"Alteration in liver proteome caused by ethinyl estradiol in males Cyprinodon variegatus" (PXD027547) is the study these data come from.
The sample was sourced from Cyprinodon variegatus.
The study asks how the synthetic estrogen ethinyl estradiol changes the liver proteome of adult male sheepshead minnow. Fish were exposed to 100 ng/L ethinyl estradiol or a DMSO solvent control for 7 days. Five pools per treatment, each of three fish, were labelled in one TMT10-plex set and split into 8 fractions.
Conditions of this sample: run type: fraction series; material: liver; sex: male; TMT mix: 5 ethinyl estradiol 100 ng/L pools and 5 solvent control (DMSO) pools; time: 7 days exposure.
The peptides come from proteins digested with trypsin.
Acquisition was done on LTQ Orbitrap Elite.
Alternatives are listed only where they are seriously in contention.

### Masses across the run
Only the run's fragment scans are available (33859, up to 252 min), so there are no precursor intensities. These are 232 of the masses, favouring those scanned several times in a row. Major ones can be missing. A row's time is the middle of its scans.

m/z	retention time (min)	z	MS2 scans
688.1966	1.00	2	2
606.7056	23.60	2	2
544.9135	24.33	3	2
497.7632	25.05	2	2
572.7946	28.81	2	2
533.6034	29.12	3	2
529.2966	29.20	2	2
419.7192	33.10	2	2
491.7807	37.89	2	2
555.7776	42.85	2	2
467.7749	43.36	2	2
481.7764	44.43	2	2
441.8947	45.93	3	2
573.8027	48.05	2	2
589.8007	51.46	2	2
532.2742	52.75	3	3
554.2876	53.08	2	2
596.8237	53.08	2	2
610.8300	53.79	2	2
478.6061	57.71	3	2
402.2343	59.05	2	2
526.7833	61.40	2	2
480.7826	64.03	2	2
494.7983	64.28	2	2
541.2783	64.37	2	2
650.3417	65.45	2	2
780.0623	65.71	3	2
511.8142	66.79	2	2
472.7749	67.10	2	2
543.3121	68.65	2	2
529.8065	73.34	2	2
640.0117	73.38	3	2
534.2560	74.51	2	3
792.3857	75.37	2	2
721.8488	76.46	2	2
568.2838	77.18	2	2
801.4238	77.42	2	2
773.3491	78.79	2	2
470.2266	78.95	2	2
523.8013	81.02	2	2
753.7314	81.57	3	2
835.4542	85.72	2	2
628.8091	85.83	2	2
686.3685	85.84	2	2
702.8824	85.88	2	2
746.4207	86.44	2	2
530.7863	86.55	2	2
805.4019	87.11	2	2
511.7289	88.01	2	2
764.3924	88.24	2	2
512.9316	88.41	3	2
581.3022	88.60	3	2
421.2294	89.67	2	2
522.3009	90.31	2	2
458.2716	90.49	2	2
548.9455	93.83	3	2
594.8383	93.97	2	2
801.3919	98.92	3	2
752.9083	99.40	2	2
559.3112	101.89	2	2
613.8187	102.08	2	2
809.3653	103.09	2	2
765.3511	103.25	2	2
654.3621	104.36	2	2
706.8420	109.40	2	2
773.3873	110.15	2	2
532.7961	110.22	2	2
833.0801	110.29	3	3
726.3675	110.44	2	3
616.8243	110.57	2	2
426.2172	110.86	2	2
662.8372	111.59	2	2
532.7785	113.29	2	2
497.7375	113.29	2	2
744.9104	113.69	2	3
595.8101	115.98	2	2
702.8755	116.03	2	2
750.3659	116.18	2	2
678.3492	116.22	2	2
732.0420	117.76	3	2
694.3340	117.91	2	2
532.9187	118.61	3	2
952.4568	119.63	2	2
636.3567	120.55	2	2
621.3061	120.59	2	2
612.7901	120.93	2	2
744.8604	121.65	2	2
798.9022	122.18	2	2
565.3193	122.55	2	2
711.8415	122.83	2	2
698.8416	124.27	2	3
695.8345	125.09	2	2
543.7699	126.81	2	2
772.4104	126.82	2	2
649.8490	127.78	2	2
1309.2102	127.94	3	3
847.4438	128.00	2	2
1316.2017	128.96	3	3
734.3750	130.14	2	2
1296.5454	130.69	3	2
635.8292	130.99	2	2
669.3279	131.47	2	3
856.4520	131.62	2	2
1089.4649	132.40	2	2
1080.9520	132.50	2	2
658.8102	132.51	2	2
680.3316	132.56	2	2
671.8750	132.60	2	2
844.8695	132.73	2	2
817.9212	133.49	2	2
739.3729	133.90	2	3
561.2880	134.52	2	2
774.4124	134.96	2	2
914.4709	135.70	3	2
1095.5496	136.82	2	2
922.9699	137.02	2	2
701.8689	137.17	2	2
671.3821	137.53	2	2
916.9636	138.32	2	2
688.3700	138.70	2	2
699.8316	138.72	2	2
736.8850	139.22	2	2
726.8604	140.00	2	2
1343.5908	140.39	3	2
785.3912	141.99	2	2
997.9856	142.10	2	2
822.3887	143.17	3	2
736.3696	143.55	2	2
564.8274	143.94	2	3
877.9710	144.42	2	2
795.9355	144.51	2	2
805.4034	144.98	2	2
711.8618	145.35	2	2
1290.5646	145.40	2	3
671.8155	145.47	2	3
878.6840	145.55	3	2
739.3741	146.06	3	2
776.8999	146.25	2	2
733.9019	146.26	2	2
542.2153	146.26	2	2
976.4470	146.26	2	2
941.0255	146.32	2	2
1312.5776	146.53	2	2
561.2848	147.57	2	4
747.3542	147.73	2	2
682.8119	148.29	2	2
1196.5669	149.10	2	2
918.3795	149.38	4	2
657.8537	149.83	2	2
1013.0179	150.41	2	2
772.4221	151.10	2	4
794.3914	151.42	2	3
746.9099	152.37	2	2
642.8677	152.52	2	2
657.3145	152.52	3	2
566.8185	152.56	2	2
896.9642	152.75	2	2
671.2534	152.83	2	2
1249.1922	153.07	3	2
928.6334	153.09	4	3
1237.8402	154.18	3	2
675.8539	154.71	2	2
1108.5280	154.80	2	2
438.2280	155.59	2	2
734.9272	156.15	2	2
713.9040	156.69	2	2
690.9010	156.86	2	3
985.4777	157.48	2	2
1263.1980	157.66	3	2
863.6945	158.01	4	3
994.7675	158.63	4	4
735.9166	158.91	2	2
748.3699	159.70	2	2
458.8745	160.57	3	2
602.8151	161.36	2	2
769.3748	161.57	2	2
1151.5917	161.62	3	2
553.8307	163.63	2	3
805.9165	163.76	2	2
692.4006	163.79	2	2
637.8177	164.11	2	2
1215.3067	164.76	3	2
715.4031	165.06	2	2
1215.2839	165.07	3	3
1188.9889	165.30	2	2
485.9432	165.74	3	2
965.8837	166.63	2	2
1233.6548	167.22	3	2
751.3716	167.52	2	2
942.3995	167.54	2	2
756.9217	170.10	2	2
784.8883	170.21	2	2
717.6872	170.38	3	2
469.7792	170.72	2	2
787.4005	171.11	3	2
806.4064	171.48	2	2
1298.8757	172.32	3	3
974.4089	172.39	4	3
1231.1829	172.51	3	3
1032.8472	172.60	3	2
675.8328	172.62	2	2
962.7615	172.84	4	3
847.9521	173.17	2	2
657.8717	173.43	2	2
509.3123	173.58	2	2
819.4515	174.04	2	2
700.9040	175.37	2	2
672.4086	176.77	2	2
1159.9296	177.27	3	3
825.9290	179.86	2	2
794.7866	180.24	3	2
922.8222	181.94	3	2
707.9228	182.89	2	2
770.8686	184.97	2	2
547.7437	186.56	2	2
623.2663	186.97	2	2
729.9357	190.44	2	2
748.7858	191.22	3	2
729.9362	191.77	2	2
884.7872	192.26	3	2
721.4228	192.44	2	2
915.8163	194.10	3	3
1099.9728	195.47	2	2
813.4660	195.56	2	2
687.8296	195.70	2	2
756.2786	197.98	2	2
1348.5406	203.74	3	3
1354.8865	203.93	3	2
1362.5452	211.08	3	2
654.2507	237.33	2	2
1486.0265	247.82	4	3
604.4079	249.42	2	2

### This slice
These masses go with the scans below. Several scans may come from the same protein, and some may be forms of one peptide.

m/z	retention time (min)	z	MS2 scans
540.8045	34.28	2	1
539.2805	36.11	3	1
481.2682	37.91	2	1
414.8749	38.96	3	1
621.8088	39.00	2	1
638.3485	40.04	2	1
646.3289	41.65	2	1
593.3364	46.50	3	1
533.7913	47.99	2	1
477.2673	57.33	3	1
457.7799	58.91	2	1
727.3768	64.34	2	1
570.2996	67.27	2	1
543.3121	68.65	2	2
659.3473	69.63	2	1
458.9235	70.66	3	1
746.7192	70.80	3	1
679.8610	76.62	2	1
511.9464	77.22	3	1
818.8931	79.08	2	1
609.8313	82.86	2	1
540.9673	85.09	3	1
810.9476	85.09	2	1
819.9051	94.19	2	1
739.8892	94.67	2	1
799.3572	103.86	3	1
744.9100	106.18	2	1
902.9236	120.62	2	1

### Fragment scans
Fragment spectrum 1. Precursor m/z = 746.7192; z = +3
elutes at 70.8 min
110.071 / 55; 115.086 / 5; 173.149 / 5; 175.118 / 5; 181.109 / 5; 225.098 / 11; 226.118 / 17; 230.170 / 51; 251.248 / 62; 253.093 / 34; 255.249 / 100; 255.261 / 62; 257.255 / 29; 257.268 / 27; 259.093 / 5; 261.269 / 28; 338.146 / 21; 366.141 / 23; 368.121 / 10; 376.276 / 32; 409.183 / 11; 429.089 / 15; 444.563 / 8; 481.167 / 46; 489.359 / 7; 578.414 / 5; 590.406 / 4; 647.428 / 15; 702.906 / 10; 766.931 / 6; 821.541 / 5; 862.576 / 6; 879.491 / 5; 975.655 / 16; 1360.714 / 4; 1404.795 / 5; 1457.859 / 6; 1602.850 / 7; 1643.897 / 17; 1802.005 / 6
Putative IDs:
* [Acetyl]-ADHDPQQGEQDLEK[TMT6plex]K[TMT6plex]: high, 99%
From: Motile sperm domain containing 2 (A0A3Q2EAX3)
Ions assigned:
ion	m/z
y1	376.276
y3	862.576
y4	975.655
y8	1404.795
y8 2+	702.906
y9 2+	766.931
y11 2+	879.491
b3	366.141
b4	481.167
y10-NH3	1643.897
a3	338.146
int(DHD)	368.121
H immonium	110.071
tag ion	230.170

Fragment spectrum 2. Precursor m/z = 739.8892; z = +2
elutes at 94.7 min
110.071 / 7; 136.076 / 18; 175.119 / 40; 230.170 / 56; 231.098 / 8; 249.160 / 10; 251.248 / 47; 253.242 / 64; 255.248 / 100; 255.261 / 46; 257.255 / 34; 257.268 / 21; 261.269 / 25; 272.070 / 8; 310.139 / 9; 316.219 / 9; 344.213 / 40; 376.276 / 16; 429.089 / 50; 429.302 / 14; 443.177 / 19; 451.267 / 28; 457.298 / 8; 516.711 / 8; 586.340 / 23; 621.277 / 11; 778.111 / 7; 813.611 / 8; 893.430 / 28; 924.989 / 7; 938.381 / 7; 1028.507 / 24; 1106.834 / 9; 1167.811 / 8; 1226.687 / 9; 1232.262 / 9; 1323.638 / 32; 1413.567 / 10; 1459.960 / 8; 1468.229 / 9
Putative IDs:
* [TMT6plex]-NIEPTEDYIR: high, 98%
From: Na(+)/H(+) exchange regulatory cofactor NHE-RF (A0A3Q2GJW4)
Ions assigned:
ion	m/z
y1	175.119
y3	451.267
y7	893.430
b1	344.213
b2	457.298
b3	586.340
b7	1028.507
a1	316.219
a2	429.302
int(PTED)	443.177
Y immonium	136.076
tag ion	230.170

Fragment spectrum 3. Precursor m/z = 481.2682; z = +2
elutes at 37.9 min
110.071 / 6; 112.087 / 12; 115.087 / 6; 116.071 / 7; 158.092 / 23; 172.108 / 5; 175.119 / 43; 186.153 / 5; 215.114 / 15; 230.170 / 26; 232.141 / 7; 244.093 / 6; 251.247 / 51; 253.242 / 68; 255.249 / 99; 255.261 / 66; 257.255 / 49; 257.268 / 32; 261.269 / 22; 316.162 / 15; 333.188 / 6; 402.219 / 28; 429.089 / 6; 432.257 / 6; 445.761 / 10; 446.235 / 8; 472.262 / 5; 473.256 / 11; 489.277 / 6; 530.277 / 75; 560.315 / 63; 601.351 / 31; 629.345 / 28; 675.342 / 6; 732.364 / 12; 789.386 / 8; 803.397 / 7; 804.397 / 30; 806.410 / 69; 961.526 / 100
Putative IDs:
* [TMT6plex]-GDAGVTGR: high, 99%
From: S-adenosylmethionine synthase (A0A3Q2E5V5)
Ions assigned:
ion	m/z
y1	175.119
y2	232.141
y3	333.188
y4	432.257
y5	489.277
y6	560.315
y7	675.342
b2	402.219
b3	473.256
b4	530.277
b5	629.345
y1-NH3	158.092
y2-NH3	215.114
y3-NH3	316.162
a5	601.351
precursor-H2O 2+	472.262
precursor	961.526
int(DAG)	244.093
R-NH3 immonium	112.087
tag ion	230.170

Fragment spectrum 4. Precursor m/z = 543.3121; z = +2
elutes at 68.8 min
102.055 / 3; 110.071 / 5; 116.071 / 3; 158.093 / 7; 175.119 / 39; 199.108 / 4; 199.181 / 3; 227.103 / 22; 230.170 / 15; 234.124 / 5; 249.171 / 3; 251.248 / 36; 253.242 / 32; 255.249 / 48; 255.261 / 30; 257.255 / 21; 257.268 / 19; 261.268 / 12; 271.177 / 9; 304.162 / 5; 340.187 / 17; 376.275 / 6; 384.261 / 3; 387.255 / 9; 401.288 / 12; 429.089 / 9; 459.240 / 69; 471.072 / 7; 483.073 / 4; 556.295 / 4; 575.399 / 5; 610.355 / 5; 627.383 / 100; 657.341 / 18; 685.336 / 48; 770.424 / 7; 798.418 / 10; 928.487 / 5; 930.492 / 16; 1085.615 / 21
Putative IDs:
* [TMT6plex]-GGDPEIIR: high, 98%
From: Serine--tRNA ligase, cytoplasmic (A0A3Q2ECX2)
Ions assigned:
ion	m/z
y1	175.119
y3	401.288
y5	627.383
b3	459.240
b4	556.295
b5	685.336
b6	798.418
y1-NH3	158.093
y2-NH3	271.177
y3-NH3	384.261
y5-NH3	610.355
a5	657.341
a6	770.424
precursor	1085.615
int(PE-CO)	199.108
int(PE)	227.103
int(PEI)	340.187
E immonium	102.055
tag ion	230.170

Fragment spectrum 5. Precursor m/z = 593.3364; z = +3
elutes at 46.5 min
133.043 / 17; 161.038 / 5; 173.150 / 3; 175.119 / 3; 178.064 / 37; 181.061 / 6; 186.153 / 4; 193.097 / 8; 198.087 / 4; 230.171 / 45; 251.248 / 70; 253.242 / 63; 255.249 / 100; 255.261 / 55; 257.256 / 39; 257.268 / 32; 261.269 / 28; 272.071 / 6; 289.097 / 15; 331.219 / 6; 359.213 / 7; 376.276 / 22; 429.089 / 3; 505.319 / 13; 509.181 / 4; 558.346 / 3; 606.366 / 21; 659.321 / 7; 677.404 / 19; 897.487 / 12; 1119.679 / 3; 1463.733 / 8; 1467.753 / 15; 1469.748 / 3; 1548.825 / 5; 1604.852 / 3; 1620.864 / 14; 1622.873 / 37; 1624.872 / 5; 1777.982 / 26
Putative IDs:
* [TMT6plex]-EAGGDEEQK[TMT6plex]K[TMT6plex]: fairly high, 90%
From: Transmembrane 9 superfamily member (A0A3Q2CUG3)
Ions assigned:
ion	m/z
y1	376.276
y5	1119.679
b1	359.213
b5	659.321
a1	331.219
precursor	1777.982
tag ion	230.171

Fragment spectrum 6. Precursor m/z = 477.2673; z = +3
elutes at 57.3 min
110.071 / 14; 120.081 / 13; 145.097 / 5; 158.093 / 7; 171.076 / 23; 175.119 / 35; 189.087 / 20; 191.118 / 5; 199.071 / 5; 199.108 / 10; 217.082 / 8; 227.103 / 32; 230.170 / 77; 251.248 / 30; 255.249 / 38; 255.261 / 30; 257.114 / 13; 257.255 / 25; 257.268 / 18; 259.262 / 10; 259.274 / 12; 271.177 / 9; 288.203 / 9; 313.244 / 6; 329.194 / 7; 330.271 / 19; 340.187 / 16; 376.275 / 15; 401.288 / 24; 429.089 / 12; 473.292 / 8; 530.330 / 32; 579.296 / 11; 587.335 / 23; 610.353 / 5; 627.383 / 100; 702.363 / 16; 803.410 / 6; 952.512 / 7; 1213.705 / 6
Compared with scan 4, this peptide measures about 344.17 Da heavier. Shared peaks include that scan's y1, y3 and y5. Shifted by that mass: scan 4's b3 to 803.410 (b6 here).
Putative IDs:
* TDK[TMT6plex]GGDPEIIR: high, 99%
From: Serine--tRNA ligase, cytoplasmic (A0A3Q2ECX2)
Ions assigned:
ion	m/z
y1	175.119
y2	288.203
y3	401.288
y4	530.330
y5	627.383
y9	1213.705
b2	217.082
b6	803.410
y1-NH3	158.093
y2-NH3	271.177
y5-NH3	610.353
b2-H2O	199.071
a2	189.087
int(PEI)	340.187
int(DK[TMT6plex]GG)	587.335
tag ion	230.170

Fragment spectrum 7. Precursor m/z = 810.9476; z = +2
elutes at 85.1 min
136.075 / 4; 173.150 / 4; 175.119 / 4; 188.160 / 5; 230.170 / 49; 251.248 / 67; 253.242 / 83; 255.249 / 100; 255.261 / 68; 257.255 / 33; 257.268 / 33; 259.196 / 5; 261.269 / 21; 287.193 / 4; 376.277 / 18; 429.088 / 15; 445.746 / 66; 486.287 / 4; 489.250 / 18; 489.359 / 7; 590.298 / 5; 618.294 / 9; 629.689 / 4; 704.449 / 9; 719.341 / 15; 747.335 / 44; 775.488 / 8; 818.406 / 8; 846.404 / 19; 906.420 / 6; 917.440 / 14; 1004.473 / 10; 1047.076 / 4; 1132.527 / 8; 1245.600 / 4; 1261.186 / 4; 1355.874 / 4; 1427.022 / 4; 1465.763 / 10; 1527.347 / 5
Putative IDs:
* [TMT6plex]-GSDEEVASQLK[TMT6plex]: high, 99%
From: Na(+)/H(+) exchange regulatory cofactor NHE-RF (A0A3Q2GJW4)
Ions assigned:
ion	m/z
y1	376.277
y2	489.359
y4	704.449
y5	775.488
b1	287.193
b3	489.250
b4	618.294
b5	747.335
b6	846.404
b7	917.440
b8	1004.473
b9	1132.527
a1	259.196
a4	590.298
a5	719.341
a6	818.406
tag ion	230.170

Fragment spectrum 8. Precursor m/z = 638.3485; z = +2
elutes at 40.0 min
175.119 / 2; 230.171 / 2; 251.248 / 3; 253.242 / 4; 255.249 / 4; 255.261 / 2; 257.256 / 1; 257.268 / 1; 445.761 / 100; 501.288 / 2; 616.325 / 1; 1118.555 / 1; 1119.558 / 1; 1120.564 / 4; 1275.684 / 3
Putative IDs:
* [TMT6plex]-EAAVSQGTQR: low, 60%
From: Reticulophagy regulator family member 2 (A0A3Q2D2K2), if the peptide is right
Ions assigned:
ion	m/z
y1	175.119
b3	501.288
precursor	1275.684
tag ion	230.171

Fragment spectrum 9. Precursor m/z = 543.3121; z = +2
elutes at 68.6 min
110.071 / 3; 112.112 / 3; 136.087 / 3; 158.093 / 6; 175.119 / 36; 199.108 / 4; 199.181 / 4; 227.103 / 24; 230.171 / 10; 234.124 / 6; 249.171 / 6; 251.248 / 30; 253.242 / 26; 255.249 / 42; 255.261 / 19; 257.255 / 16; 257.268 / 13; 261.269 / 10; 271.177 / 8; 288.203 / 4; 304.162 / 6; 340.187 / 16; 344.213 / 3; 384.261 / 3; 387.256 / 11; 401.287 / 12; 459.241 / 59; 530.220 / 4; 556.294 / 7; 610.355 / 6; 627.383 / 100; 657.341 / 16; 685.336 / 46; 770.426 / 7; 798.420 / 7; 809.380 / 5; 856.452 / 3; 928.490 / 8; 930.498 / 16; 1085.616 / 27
The same precursor as scan 4 and at about the same time. Shared peaks include scan 4's b3, b4, b5, b6, y1, y3 and y5.
Putative IDs:
* [TMT6plex]-GGDPEIIR: high, 99%
From: Serine--tRNA ligase, cytoplasmic (A0A3Q2ECX2)
Ions assigned:
ion	m/z
y1	175.119
y2	288.203
y3	401.287
y5	627.383
b2	344.213
b3	459.241
b4	556.294
b5	685.336
b6	798.420
y1-NH3	158.093
y2-NH3	271.177
y3-NH3	384.261
y5-NH3	610.355
a5	657.341
a6	770.426
precursor	1085.616
int(PE-CO)	199.108
int(PE)	227.103
int(PEI)	340.187
tag ion	230.171

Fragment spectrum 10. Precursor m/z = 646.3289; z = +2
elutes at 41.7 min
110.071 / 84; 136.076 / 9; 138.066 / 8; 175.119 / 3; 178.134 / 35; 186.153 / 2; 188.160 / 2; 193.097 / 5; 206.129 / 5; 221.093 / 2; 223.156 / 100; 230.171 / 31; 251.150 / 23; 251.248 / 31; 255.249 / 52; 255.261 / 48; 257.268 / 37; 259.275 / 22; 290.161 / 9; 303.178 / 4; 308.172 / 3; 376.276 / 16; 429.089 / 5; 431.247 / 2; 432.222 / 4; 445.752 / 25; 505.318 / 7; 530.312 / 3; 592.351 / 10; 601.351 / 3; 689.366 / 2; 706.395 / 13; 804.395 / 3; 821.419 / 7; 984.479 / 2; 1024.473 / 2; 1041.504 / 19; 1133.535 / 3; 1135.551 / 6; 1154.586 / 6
Putative IDs:
* HIGYDNSEK[TMT6plex]: high, 99%
From: S-adenosylmethionine synthase (A0A3Q2E5V5)
Ions assigned:
ion	m/z
y1	376.276
y2	505.318
y3	592.351
y4	706.395
y5	821.419
y6	984.479
y7	1041.504
y8	1154.586
b2	251.150
b3	308.172
y4-NH3	689.366
y5-NH3	804.395
y7-NH3	1024.473
b3-H2O	290.161
a2	223.156
int(GY-CO)	193.097
int(GY)	221.093
H immonium	110.071
Y immonium	136.076
tag ion	230.171

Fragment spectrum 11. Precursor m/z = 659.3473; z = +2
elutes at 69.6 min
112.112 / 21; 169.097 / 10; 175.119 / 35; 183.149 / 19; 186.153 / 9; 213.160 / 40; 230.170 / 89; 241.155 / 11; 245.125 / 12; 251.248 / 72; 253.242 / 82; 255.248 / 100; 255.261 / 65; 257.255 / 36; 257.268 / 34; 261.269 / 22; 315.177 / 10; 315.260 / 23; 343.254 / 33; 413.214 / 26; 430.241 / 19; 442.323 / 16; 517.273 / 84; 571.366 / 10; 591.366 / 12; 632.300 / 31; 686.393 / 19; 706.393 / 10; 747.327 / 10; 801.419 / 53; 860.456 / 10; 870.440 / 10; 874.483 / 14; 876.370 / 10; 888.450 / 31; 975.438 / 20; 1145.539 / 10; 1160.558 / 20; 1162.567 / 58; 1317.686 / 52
Putative IDs:
* [TMT6plex]-LVEDDSPASR: high, 99%
From: Na(+)/H(+) exchange regulatory cofactor NHE-RF (A0A3Q2GJW4)
Ions assigned:
ion	m/z
y1	175.119
y4	430.241
y5	517.273
y6	632.300
y7	747.327
y8	876.370
y9	975.438
b1	343.254
b2	442.323
b3	571.366
b4	686.393
b5	801.419
b6	888.450
y2-NH3	245.125
y3-H2O	315.177
y4-NH3	413.214
b6-H2O	870.440
a1	315.260
a6	860.456
precursor	1317.686
tag ion	230.170

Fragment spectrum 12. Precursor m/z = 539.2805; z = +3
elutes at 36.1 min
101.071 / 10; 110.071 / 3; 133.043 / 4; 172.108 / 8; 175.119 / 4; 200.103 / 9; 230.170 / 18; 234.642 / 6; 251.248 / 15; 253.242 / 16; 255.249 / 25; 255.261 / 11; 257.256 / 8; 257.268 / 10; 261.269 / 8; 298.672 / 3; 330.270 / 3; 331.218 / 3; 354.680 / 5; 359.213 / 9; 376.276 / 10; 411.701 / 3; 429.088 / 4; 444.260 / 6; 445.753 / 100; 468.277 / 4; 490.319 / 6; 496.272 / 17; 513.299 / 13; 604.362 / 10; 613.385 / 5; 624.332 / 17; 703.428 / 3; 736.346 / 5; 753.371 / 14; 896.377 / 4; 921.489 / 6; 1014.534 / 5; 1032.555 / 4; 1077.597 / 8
Putative IDs:
* [TMT6plex]-EHQEC[Carbamidomethyl]VNNK[TMT6plex]: high, 99%
From: Cysteine-rich with EGF-like domains 2 (A0A3Q2CB33)
Ions assigned:
ion	m/z
y1	376.276
y2	490.319
y3	604.362
y4	703.428
b1	359.213
b2	496.272
b3	624.332
b4	753.371
b4-NH3	736.346
b5-NH3	896.377
a1	331.218
a2	468.277
Q immonium	101.071
H immonium	110.071
C(cam) immonium	133.043
tag ion	230.170

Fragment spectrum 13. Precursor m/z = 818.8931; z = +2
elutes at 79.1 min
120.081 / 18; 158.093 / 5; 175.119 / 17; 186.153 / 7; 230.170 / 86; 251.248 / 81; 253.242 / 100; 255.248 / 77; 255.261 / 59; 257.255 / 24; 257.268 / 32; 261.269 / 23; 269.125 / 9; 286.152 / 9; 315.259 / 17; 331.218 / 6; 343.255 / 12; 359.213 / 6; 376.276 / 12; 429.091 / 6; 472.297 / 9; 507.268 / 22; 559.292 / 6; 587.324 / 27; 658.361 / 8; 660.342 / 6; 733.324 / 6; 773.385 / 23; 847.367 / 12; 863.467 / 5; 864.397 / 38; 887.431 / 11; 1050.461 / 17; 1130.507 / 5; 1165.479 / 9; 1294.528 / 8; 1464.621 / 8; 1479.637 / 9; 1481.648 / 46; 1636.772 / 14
Putative IDs:
* [TMT6plex]-IEDADNNEGFQR: high, 99%
From: Cystatin-like (A0A3Q2DQA3)
Ions assigned:
ion	m/z
y1	175.119
y4	507.268
y7	864.397
y9	1050.461
y10	1165.479
y11	1294.528
b1	343.255
b2	472.297
b3	587.324
b4	658.361
b5	773.385
b6	887.431
b8	1130.507
y1-NH3	158.093
y2-NH3	286.152
y6-NH3	733.324
y7-NH3	847.367
a1	315.259
precursor	1636.772
F immonium	120.081
tag ion	230.170

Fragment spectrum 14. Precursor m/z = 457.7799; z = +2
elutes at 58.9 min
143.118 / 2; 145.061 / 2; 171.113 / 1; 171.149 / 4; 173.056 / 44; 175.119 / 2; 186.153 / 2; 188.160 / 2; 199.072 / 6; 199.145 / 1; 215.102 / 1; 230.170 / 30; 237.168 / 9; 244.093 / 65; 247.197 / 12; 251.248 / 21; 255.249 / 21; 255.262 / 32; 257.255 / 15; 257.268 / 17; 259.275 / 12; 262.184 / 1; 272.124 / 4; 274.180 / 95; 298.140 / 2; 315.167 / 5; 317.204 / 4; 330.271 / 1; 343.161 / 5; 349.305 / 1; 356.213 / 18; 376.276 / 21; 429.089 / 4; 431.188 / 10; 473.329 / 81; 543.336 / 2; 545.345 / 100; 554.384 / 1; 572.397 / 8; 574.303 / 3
Putative IDs:
* DGAVVPK[TMT6plex]: high, 98%
From: S-adenosylmethionine synthase (A0A3Q2E5V5)
Ions assigned:
ion	m/z
y1	376.276
y2	473.329
y3	572.397
b2	173.056
b3	244.093
b4	343.161
y3-H2O	554.384
a2	145.061
a4	315.167
tag ion	230.170

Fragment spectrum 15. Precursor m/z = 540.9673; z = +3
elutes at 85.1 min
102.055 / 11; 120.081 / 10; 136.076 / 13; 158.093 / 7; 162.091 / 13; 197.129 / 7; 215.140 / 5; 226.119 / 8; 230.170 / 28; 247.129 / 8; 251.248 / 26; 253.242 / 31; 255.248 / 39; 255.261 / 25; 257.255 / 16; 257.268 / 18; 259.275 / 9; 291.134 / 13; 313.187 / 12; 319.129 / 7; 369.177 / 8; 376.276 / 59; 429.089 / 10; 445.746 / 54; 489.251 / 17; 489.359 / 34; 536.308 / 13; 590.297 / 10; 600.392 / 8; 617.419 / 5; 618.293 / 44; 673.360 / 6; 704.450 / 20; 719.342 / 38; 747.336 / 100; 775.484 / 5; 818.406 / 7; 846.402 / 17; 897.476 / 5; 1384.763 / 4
Same neutral mass as scan 7, in a different charge state and at about the same time. Shared peaks include scan 7's b3, b4, b5, b6, y1, y2, y4 and y5.
Putative IDs:
* [TMT6plex]-GSDEEVASQLK[TMT6plex]: high, 99%
From: Na(+)/H(+) exchange regulatory cofactor NHE-RF (A0A3Q2GJW4)
Ions assigned:
ion	m/z
y1	376.276
y2	489.359
y3	617.419
y4	704.450
y5	775.484
b3	489.251
b4	618.293
b5	747.336
b6	846.402
y3-NH3	600.392
a4	590.297
a5	719.342
a6	818.406
E immonium	102.055
tag ion	230.170

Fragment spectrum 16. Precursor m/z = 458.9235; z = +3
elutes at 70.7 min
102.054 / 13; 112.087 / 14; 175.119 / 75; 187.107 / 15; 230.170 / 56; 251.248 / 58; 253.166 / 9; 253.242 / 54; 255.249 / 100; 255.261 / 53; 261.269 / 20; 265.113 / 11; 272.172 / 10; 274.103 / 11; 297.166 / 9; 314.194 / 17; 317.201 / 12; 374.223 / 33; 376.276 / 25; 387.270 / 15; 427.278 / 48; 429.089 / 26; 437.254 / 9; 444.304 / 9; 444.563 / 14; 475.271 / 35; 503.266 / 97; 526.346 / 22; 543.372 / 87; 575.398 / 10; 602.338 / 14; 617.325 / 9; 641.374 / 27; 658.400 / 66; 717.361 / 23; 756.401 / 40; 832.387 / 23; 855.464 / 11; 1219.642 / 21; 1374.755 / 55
Putative IDs:
* [TMT6plex]-SGEVDDVLRR: high, 99%
From: Cytosolic 10-formyltetrahydrofolate dehydrogenase-like (A0A3Q2CQS0)
Ions assigned:
ion	m/z
y1	175.119
y3	444.304
y4	543.372
y5	658.400
b1	317.201
b2	374.223
b3	503.266
b4	602.338
b5	717.361
b6	832.387
y2-NH3	314.194
y3-NH3	427.278
y4-NH3	526.346
y5-NH3	641.374
y6-NH3	756.401
y7-NH3	855.464
a3	475.271
precursor	1374.755
E immonium	102.054
R-NH3 immonium	112.087
tag ion	230.170

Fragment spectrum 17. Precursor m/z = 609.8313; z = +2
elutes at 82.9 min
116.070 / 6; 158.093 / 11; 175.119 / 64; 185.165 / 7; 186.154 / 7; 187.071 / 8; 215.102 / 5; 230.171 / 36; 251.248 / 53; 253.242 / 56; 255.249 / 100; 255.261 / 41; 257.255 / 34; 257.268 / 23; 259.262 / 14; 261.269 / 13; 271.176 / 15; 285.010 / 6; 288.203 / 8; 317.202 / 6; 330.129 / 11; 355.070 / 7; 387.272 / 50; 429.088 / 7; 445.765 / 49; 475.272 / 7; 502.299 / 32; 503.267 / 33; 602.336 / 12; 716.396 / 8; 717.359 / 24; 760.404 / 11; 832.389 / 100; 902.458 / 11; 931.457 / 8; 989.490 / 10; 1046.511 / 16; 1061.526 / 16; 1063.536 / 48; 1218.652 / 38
Against scan 16, the neutral mass is about 156.10 Da lighter. The peaks in common include scan 16's b1, b3, b4, b5, b6 and y1. Moved by the same mass: scan 16's y3 to 288.203 (y2 here), y4 to 387.272 (y3 here), y5 to 502.299 (y4 here).
Putative IDs:
* [TMT6plex]-SGEVDDVLR: high, 99%
From: Cytosolic 10-formyltetrahydrofolate dehydrogenase-like (A0A3Q2CQS0)
Ions assigned:
ion	m/z
y1	175.119
y2	288.203
y3	387.272
y4	502.299
y6	716.396
y8	902.458
b1	317.202
b3	503.267
b4	602.336
b5	717.359
b6	832.389
b7	931.457
y1-NH3	158.093
y2-NH3	271.176
a3	475.272
precursor	1218.652
int(VDD)	330.129
tag ion	230.171

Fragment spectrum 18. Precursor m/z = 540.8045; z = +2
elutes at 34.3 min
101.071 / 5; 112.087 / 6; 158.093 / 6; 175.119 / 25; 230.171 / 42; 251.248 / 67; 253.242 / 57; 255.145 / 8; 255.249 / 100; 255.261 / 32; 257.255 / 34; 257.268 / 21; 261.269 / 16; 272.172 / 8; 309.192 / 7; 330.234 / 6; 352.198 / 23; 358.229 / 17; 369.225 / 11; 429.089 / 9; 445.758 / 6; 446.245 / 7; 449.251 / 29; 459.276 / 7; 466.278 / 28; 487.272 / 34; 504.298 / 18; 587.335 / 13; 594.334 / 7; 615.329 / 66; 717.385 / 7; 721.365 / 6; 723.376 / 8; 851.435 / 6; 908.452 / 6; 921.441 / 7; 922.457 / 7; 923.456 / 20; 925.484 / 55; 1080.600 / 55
Putative IDs:
* [TMT6plex]-QEQPPPR: high, 99%
From: Methanethiol oxidase (A0A3Q2CXJ8)
Ions assigned:
ion	m/z
y1	175.119
y2	272.172
y3	369.225
y4	466.278
y5	594.334
y6	723.376
b1	358.229
b2	487.272
b3	615.329
y1-NH3	158.093
y2-NH3	255.145
y3-NH3	352.198
y4-NH3	449.251
a1	330.234
a2	459.276
a3	587.335
precursor	1080.600
Q immonium	101.071
R-NH3 immonium	112.087
tag ion	230.171

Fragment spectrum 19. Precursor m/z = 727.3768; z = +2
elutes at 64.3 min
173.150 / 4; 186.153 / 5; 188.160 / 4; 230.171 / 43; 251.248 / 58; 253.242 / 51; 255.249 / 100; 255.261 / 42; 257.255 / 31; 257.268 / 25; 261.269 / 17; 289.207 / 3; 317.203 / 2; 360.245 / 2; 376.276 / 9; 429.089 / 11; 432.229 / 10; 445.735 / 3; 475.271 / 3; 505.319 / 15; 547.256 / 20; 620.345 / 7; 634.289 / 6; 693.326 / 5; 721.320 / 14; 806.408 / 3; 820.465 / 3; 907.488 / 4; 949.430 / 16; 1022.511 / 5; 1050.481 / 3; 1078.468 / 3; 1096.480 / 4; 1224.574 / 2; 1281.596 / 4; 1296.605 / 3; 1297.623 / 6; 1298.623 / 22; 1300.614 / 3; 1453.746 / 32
Putative IDs:
* [TMT6plex]-SDDSSIDEK[TMT6plex]: high, 99%
From: Serine--tRNA ligase, cytoplasmic (A0A3Q2ECX2)
Ions assigned:
ion	m/z
y1	376.276
y2	505.319
y3	620.345
y5	820.465
y6	907.488
y7	1022.511
b1	317.203
b2	432.229
b3	547.256
b4	634.289
b5	721.320
b7	949.430
b8	1078.468
y6-NH3 2+	445.735
a1	289.207
a5	693.326
a8	1050.481
precursor	1453.746
tag ion	230.171

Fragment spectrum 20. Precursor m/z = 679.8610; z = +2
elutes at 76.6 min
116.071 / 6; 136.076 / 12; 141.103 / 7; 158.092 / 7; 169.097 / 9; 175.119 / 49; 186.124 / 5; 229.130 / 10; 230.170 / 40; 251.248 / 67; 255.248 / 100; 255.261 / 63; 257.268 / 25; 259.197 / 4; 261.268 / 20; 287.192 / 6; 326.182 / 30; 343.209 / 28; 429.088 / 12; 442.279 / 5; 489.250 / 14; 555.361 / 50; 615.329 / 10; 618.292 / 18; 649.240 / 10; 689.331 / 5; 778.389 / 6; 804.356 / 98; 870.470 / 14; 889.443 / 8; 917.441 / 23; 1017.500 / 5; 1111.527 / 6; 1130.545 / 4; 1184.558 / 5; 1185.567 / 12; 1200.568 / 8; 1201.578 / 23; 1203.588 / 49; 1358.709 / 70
Putative IDs:
* [TMT6plex]-GSDEADLVPAR: high, 99%
From: Heterochromatin protein 1 (A0A3Q2DZC7)
Ions assigned:
ion	m/z
y1	175.119
y3	343.209
y4	442.279
y5	555.361
y8	870.470
b1	287.192
b3	489.250
b4	618.292
b5	689.331
b6	804.356
b7	917.441
y1-NH3	158.092
y2-NH3	229.130
y3-NH3	326.182
a1	259.197
a7	889.443
precursor	1358.709
tag ion	230.170

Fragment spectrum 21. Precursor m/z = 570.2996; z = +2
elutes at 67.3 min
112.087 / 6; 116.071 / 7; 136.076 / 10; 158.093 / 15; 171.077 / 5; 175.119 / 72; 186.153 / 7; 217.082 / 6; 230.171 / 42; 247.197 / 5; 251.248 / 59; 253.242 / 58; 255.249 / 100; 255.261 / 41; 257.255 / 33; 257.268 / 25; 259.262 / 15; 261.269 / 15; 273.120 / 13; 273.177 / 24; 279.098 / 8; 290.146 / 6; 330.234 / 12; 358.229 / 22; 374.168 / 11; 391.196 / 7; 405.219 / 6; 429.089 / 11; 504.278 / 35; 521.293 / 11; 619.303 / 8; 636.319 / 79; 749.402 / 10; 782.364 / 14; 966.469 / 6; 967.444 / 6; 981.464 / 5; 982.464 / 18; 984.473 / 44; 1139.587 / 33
Putative IDs:
* [TMT6plex]-QYDITDR: high, 99%
From: Methanethiol oxidase (A0A3Q2CXJ8)
Ions assigned:
ion	m/z
y1	175.119
y2	290.146
y3	391.196
y4	504.278
y5	619.303
y6	782.364
b1	358.229
b2	521.293
b3	636.319
b4	749.402
y1-NH3	158.093
y2-NH3	273.120
y3-NH3	374.168
a1	330.234
precursor	1139.587
R-NH3 immonium	112.087
Y immonium	136.076
tag ion	230.171

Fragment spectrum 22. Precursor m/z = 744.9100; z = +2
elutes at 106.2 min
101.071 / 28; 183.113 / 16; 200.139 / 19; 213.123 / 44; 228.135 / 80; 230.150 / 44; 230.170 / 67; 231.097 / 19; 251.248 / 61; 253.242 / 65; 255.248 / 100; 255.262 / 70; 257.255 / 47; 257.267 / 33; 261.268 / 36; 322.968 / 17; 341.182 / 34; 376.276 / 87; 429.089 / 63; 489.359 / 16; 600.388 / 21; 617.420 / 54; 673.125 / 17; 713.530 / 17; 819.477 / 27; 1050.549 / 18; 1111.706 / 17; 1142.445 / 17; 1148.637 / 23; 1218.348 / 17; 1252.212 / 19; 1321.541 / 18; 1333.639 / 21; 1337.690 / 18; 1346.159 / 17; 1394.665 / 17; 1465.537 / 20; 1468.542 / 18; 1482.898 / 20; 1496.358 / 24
Putative IDs:
* [Acetyl]-AVQVTESDQIK[TMT6plex]: high, 99%
From: Mitochondrial import inner membrane translocase subunit (A0A3Q2CLT9)
Ions assigned:
ion	m/z
y1	376.276
y2	489.359
y3	617.420
y5	819.477
y8	1148.637
b2	213.123
b3	341.182
y3-NH3	600.388
Q immonium	101.071
tag ion	230.170

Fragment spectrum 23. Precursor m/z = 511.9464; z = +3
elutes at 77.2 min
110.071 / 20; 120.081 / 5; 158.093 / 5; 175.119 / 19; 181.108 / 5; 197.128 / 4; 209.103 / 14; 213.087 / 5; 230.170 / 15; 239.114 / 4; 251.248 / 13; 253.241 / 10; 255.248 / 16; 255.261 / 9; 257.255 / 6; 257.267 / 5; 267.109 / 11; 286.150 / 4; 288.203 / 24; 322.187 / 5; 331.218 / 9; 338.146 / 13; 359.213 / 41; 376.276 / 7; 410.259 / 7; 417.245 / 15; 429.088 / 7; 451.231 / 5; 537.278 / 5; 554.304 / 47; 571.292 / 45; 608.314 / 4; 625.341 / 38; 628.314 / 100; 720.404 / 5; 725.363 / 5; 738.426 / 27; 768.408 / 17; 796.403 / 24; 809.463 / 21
Putative IDs:
* [TMT6plex]-EPDGPALAHELR: high, 99%
From: Methanethiol oxidase (A0A3Q2CXJ8)
Ions assigned:
ion	m/z
y1	175.119
y2	288.203
y3	417.245
y4	554.304
y5	625.341
y6	738.426
y7	809.463
b1	359.213
b3	571.292
b4	628.314
b5	725.363
b6	796.403
y1-NH3	158.093
y4-NH3	537.278
y5-NH3	608.314
a1	331.218
a6	768.408
int(AH-CO)	181.108
int(AH)	209.103
int(PD)	213.087
int(HE-CO)	239.114
int(HE)	267.109
int(LAH)	322.187
int(AHE)	338.146
int(LAHE)	451.231
H immonium	110.071
tag ion	230.170

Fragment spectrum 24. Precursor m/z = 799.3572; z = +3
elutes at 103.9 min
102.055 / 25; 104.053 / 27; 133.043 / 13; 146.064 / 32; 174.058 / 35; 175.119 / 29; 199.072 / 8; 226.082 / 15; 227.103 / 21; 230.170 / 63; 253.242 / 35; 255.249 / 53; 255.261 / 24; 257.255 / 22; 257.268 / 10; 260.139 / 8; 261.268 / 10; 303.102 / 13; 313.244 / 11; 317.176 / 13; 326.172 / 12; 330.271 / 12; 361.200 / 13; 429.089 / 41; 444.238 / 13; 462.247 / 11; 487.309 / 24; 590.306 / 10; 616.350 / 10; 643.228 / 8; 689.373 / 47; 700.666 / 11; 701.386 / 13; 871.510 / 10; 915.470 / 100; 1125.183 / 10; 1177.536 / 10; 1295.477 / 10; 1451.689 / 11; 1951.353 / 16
Putative IDs:
* [Acetyl]-MENC[Carbamidomethyl]C[Carbamidomethyl]EEK[TMT6plex]EPEVQTWR: high, 99%
From: Reticulon (A0A3Q2DR93)
Ions assigned:
ion	m/z
y1	175.119
y2	361.200
y3	462.247
y4	590.306
y5	689.373
y7	915.470
y9 2+	701.386
b1	174.058
b2	303.102
y3-H2O	444.238
a1	146.064
int(PEV)	326.172
int(EEK[TMT6plex])	616.350
E immonium	102.055
M immonium	104.053
C(cam) immonium	133.043
tag ion	230.170

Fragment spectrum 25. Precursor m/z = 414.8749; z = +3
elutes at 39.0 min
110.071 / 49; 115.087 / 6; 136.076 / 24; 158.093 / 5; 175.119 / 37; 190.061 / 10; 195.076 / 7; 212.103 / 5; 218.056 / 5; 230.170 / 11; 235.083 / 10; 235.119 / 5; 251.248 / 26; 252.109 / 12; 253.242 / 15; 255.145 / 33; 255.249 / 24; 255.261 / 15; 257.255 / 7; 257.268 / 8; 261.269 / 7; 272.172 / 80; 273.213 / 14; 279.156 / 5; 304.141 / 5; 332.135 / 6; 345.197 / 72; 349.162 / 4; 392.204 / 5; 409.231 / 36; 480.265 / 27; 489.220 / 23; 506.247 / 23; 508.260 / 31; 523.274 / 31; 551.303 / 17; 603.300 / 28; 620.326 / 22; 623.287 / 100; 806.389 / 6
Putative IDs:
* [TMT6plex]-DYDPNHPR: high, 99%
From: Phytanoyl-CoA dioxygenase, peroxisomal (A0A3Q2DMJ9)
Ions assigned:
ion	m/z
y1	175.119
y2	272.172
y3	409.231
y4	523.274
y5	620.326
b1	345.197
b2	508.260
b3	623.287
y1-NH3	158.093
y2-NH3	255.145
y3-NH3	392.204
y4-NH3	506.247
y5-NH3	603.300
a2	480.265
int(PN)	212.103
int(HP)	235.119
int(NH)	252.109
int(PNH)	349.162
H immonium	110.071
Y immonium	136.076
tag ion	230.170

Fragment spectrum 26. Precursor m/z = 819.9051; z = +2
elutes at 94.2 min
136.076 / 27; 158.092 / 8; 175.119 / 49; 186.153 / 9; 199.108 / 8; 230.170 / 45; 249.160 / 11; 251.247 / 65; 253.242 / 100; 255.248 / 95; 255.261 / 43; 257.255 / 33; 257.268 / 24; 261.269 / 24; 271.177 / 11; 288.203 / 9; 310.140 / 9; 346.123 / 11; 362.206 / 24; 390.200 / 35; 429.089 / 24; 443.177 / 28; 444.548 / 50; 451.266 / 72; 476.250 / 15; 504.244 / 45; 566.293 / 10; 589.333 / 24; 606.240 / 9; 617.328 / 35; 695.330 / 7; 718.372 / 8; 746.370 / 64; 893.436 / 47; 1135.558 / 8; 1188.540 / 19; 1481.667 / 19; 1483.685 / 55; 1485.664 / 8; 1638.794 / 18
Relative to scan 2, the neutral mass is about 160.03 Da heavier. Recurring here: scan 2's y1, y3 and y7. Moved by the same mass: scan 2's b1 to 504.244 (b2 here), b2 to 617.328 (b3 here), b3 to 746.370 (b4 here), b7 to 1188.540 (b8 here).
Putative IDs:
* [TMT6plex]-C[Carbamidomethyl]NIEPTEDYIR: high, 99%
From: Na(+)/H(+) exchange regulatory cofactor NHE-RF (A0A3Q2GJW4)
Ions assigned:
ion	m/z
y1	175.119
y2	288.203
y3	451.266
y4	566.293
y5	695.330
y7	893.436
y9	1135.558
b1	390.200
b2	504.244
b3	617.328
b4	746.370
b8	1188.540
y1-NH3	158.092
y2-NH3	271.177
a1	362.206
a2	476.250
a3	589.333
a4	718.372
precursor	1638.794
int(PT)	199.108
int(TED)	346.123
int(PTED)	443.177
int(PTEDY)	606.240
Y immonium	136.076
tag ion	230.170

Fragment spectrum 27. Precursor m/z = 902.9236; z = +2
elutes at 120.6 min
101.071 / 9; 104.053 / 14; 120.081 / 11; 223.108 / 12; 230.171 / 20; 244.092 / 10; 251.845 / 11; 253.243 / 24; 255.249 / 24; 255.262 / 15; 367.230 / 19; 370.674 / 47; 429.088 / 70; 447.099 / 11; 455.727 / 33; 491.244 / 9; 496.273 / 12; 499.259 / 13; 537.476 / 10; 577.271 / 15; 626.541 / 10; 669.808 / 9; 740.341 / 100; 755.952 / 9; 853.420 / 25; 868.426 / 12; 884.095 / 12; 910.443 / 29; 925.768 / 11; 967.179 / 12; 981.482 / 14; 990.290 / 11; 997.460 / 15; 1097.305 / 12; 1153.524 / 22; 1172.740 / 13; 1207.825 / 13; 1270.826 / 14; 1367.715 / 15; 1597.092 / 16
Putative IDs:
* [TMT6plex]-HEEDIGAGDQGLMFG: high, 99%
From: S-adenosylmethionine synthase (A0A3Q2E5V5)
Ions assigned:
ion	m/z
y2	223.108
b1	367.230
b2	496.273
b4	740.341
b5	853.420
b6	910.443
b7	981.482
b7 2+	491.244
b9	1153.524
b9 2+	577.271
b11 2+	669.808
int(AGD)	244.092
Q immonium	101.071
M immonium	104.053
F immonium	120.081
tag ion	230.171

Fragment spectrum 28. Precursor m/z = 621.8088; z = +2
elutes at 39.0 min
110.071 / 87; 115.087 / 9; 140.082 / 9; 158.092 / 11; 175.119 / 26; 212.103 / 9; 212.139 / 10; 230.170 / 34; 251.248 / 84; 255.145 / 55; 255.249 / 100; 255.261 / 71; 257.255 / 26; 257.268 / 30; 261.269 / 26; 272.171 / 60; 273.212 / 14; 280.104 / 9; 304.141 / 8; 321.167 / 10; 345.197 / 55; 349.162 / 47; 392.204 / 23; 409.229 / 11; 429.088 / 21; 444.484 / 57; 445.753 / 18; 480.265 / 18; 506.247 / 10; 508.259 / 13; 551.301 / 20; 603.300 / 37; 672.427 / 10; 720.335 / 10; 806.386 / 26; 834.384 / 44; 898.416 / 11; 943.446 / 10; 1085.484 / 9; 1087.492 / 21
The same neutral mass as scan 25, at another charge and at about the same time. The peaks in common include that scan's b1, b2, y1, y2 and y3.
Putative IDs:
* [TMT6plex]-DYDPNHPR: high, 99%
From: Phytanoyl-CoA dioxygenase, peroxisomal (A0A3Q2DMJ9)
Ions assigned:
ion	m/z
y1	175.119
y2	272.171
y3	409.229
y7	898.416
b1	345.197
b2	508.259
b4	720.335
b5	834.384
y1-NH3	158.092
y2-NH3	255.145
y3-NH3	392.204
y4-NH3	506.247
y5-NH3	603.300
a2	480.265
a5	806.386
int(PN)	212.103
int(PNH)	349.162
H immonium	110.071
tag ion	230.170

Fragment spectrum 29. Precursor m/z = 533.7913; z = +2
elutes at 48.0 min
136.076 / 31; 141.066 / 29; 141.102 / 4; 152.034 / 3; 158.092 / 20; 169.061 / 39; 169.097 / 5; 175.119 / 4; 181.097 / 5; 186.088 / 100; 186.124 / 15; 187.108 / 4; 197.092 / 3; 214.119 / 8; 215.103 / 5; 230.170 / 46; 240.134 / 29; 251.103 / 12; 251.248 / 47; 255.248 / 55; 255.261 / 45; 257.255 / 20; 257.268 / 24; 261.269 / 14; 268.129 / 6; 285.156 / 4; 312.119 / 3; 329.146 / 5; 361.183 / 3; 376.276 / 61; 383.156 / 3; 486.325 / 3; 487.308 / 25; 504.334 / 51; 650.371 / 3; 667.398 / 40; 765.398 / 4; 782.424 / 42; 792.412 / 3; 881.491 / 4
Putative IDs:
* ANVDYQK[TMT6plex]: high, 99%
From: S-adenosylmethionine synthase (A0A3Q2E5V5)
Ions assigned:
ion	m/z
y1	376.276
y2	504.334
y3	667.398
y4	782.424
y5	881.491
b2	186.088
b3	285.156
y2-H2O	486.325
y2-NH3	487.308
y3-NH3	650.371
y4-NH3	765.398
b2-NH3	169.061
b3-NH3	268.129
b4-NH3	383.156
a2	158.092
int(NV-CO)	186.124
int(VD-CO)	187.108
int(NV)	214.119
int(VD)	215.103
int(NVD)	329.146
Y immonium	136.076
tag ion	230.170

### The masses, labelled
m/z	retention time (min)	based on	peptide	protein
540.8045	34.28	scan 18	[TMT6plex]-QEQPPPR	Methanethiol oxidase (A0A3Q2CXJ8)
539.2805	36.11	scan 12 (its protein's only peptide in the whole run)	[TMT6plex]-EHQEC[Carbamidomethyl]VNNK[TMT6plex]	Cysteine-rich with EGF-like domains 2 (A0A3Q2CB33) (rests on one peptide)
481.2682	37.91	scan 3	[TMT6plex]-GDAGVTGR	S-adenosylmethionine synthase (A0A3Q2E5V5)
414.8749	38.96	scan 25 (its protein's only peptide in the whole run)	[TMT6plex]-DYDPNHPR	Phytanoyl-CoA dioxygenase, peroxisomal (A0A3Q2DMJ9) (rests on one peptide)
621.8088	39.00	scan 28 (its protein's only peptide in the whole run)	[TMT6plex]-DYDPNHPR	Phytanoyl-CoA dioxygenase, peroxisomal (A0A3Q2DMJ9) (rests on one peptide)
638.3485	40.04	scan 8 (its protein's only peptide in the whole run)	[TMT6plex]-EAAVSQGTQR (uncertain)	Reticulophagy regulator family member 2 (A0A3Q2D2K2), if the peptide is right (rests on one peptide)
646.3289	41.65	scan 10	HIGYDNSEK[TMT6plex]	S-adenosylmethionine synthase (A0A3Q2E5V5)
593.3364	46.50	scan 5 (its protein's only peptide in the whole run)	[TMT6plex]-EAGGDEEQK[TMT6plex]K[TMT6plex]	Transmembrane 9 superfamily member (A0A3Q2CUG3) (rests on one peptide)
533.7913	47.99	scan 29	ANVDYQK[TMT6plex]	S-adenosylmethionine synthase (A0A3Q2E5V5)
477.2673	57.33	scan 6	TDK[TMT6plex]GGDPEIIR	Serine--tRNA ligase, cytoplasmic (A0A3Q2ECX2)
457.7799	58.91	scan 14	DGAVVPK[TMT6plex]	S-adenosylmethionine synthase (A0A3Q2E5V5)
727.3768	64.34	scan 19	[TMT6plex]-SDDSSIDEK[TMT6plex]	Serine--tRNA ligase, cytoplasmic (A0A3Q2ECX2)
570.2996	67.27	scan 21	[TMT6plex]-QYDITDR	Methanethiol oxidase (A0A3Q2CXJ8)
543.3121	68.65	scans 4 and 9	[TMT6plex]-GGDPEIIR	Serine--tRNA ligase, cytoplasmic (A0A3Q2ECX2)
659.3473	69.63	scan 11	[TMT6plex]-LVEDDSPASR	Na(+)/H(+) exchange regulatory cofactor NHE-RF (A0A3Q2GJW4)
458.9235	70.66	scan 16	[TMT6plex]-SGEVDDVLRR	Cytosolic 10-formyltetrahydrofolate dehydrogenase-like (A0A3Q2CQS0)
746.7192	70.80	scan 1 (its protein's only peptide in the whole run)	[Acetyl]-ADHDPQQGEQDLEK[TMT6plex]K[TMT6plex]	Motile sperm domain containing 2 (A0A3Q2EAX3) (rests on one peptide)
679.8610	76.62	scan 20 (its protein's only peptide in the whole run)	[TMT6plex]-GSDEADLVPAR	Heterochromatin protein 1 (A0A3Q2DZC7) (rests on one peptide)
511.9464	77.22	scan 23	[TMT6plex]-EPDGPALAHELR	Methanethiol oxidase (A0A3Q2CXJ8)
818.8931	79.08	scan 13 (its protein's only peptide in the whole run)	[TMT6plex]-IEDADNNEGFQR	Cystatin-like (A0A3Q2DQA3) (rests on one peptide)
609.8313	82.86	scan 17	[TMT6plex]-SGEVDDVLR	Cytosolic 10-formyltetrahydrofolate dehydrogenase-like (A0A3Q2CQS0)
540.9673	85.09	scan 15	[TMT6plex]-GSDEEVASQLK[TMT6plex]	Na(+)/H(+) exchange regulatory cofactor NHE-RF (A0A3Q2GJW4)
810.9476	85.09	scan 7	[TMT6plex]-GSDEEVASQLK[TMT6plex]	Na(+)/H(+) exchange regulatory cofactor NHE-RF (A0A3Q2GJW4)
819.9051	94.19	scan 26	[TMT6plex]-C[Carbamidomethyl]NIEPTEDYIR	Na(+)/H(+) exchange regulatory cofactor NHE-RF (A0A3Q2GJW4)
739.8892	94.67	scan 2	[TMT6plex]-NIEPTEDYIR	Na(+)/H(+) exchange regulatory cofactor NHE-RF (A0A3Q2GJW4)
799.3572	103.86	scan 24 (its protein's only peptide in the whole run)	[Acetyl]-MENC[Carbamidomethyl]C[Carbamidomethyl]EEK[TMT6plex]EPEVQTWR	Reticulon (A0A3Q2DR93) (rests on one peptide)
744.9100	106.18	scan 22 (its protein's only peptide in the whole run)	[Acetyl]-AVQVTESDQIK[TMT6plex]	Mitochondrial import inner membrane translocase subunit (A0A3Q2CLT9) (rests on one peptide)
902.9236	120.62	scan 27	[TMT6plex]-HEEDIGAGDQGLMFG	S-adenosylmethionine synthase (A0A3Q2E5V5)

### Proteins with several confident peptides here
- Scans 2, 7, 11, 15 and 26: 4 peptides of Na(+)/H(+) exchange regulatory cofactor NHE-RF (A0A3Q2GJW4). These scans cover residues 35-44, 248-258 and 269-279 of its 361 residues.
- Scans 3, 10, 14, 27 and 29: 5 peptides of S-adenosylmethionine synthase (A0A3Q2E5V5). These scans cover residues 67-73, 81-89, 118-132, 184-190 and 249-256 of its 387 residues.
- Scans 4, 6, 9 and 19: 3 peptides of Serine--tRNA ligase, cytoplasmic (A0A3Q2ECX2). These scans cover residues 10-20 and 258-266 of its 512 residues.
- Scans 16 and 17: 2 peptides of Cytosolic 10-formyltetrahydrofolate dehydrogenase-like (A0A3Q2CQS0). These scans cover residues 84-93 of its 169 residues.
- Scans 18, 21 and 23: 3 peptides of Methanethiol oxidase (A0A3Q2CXJ8). These scans cover residues 334-340, 370-376 and 449-460 of its 472 residues.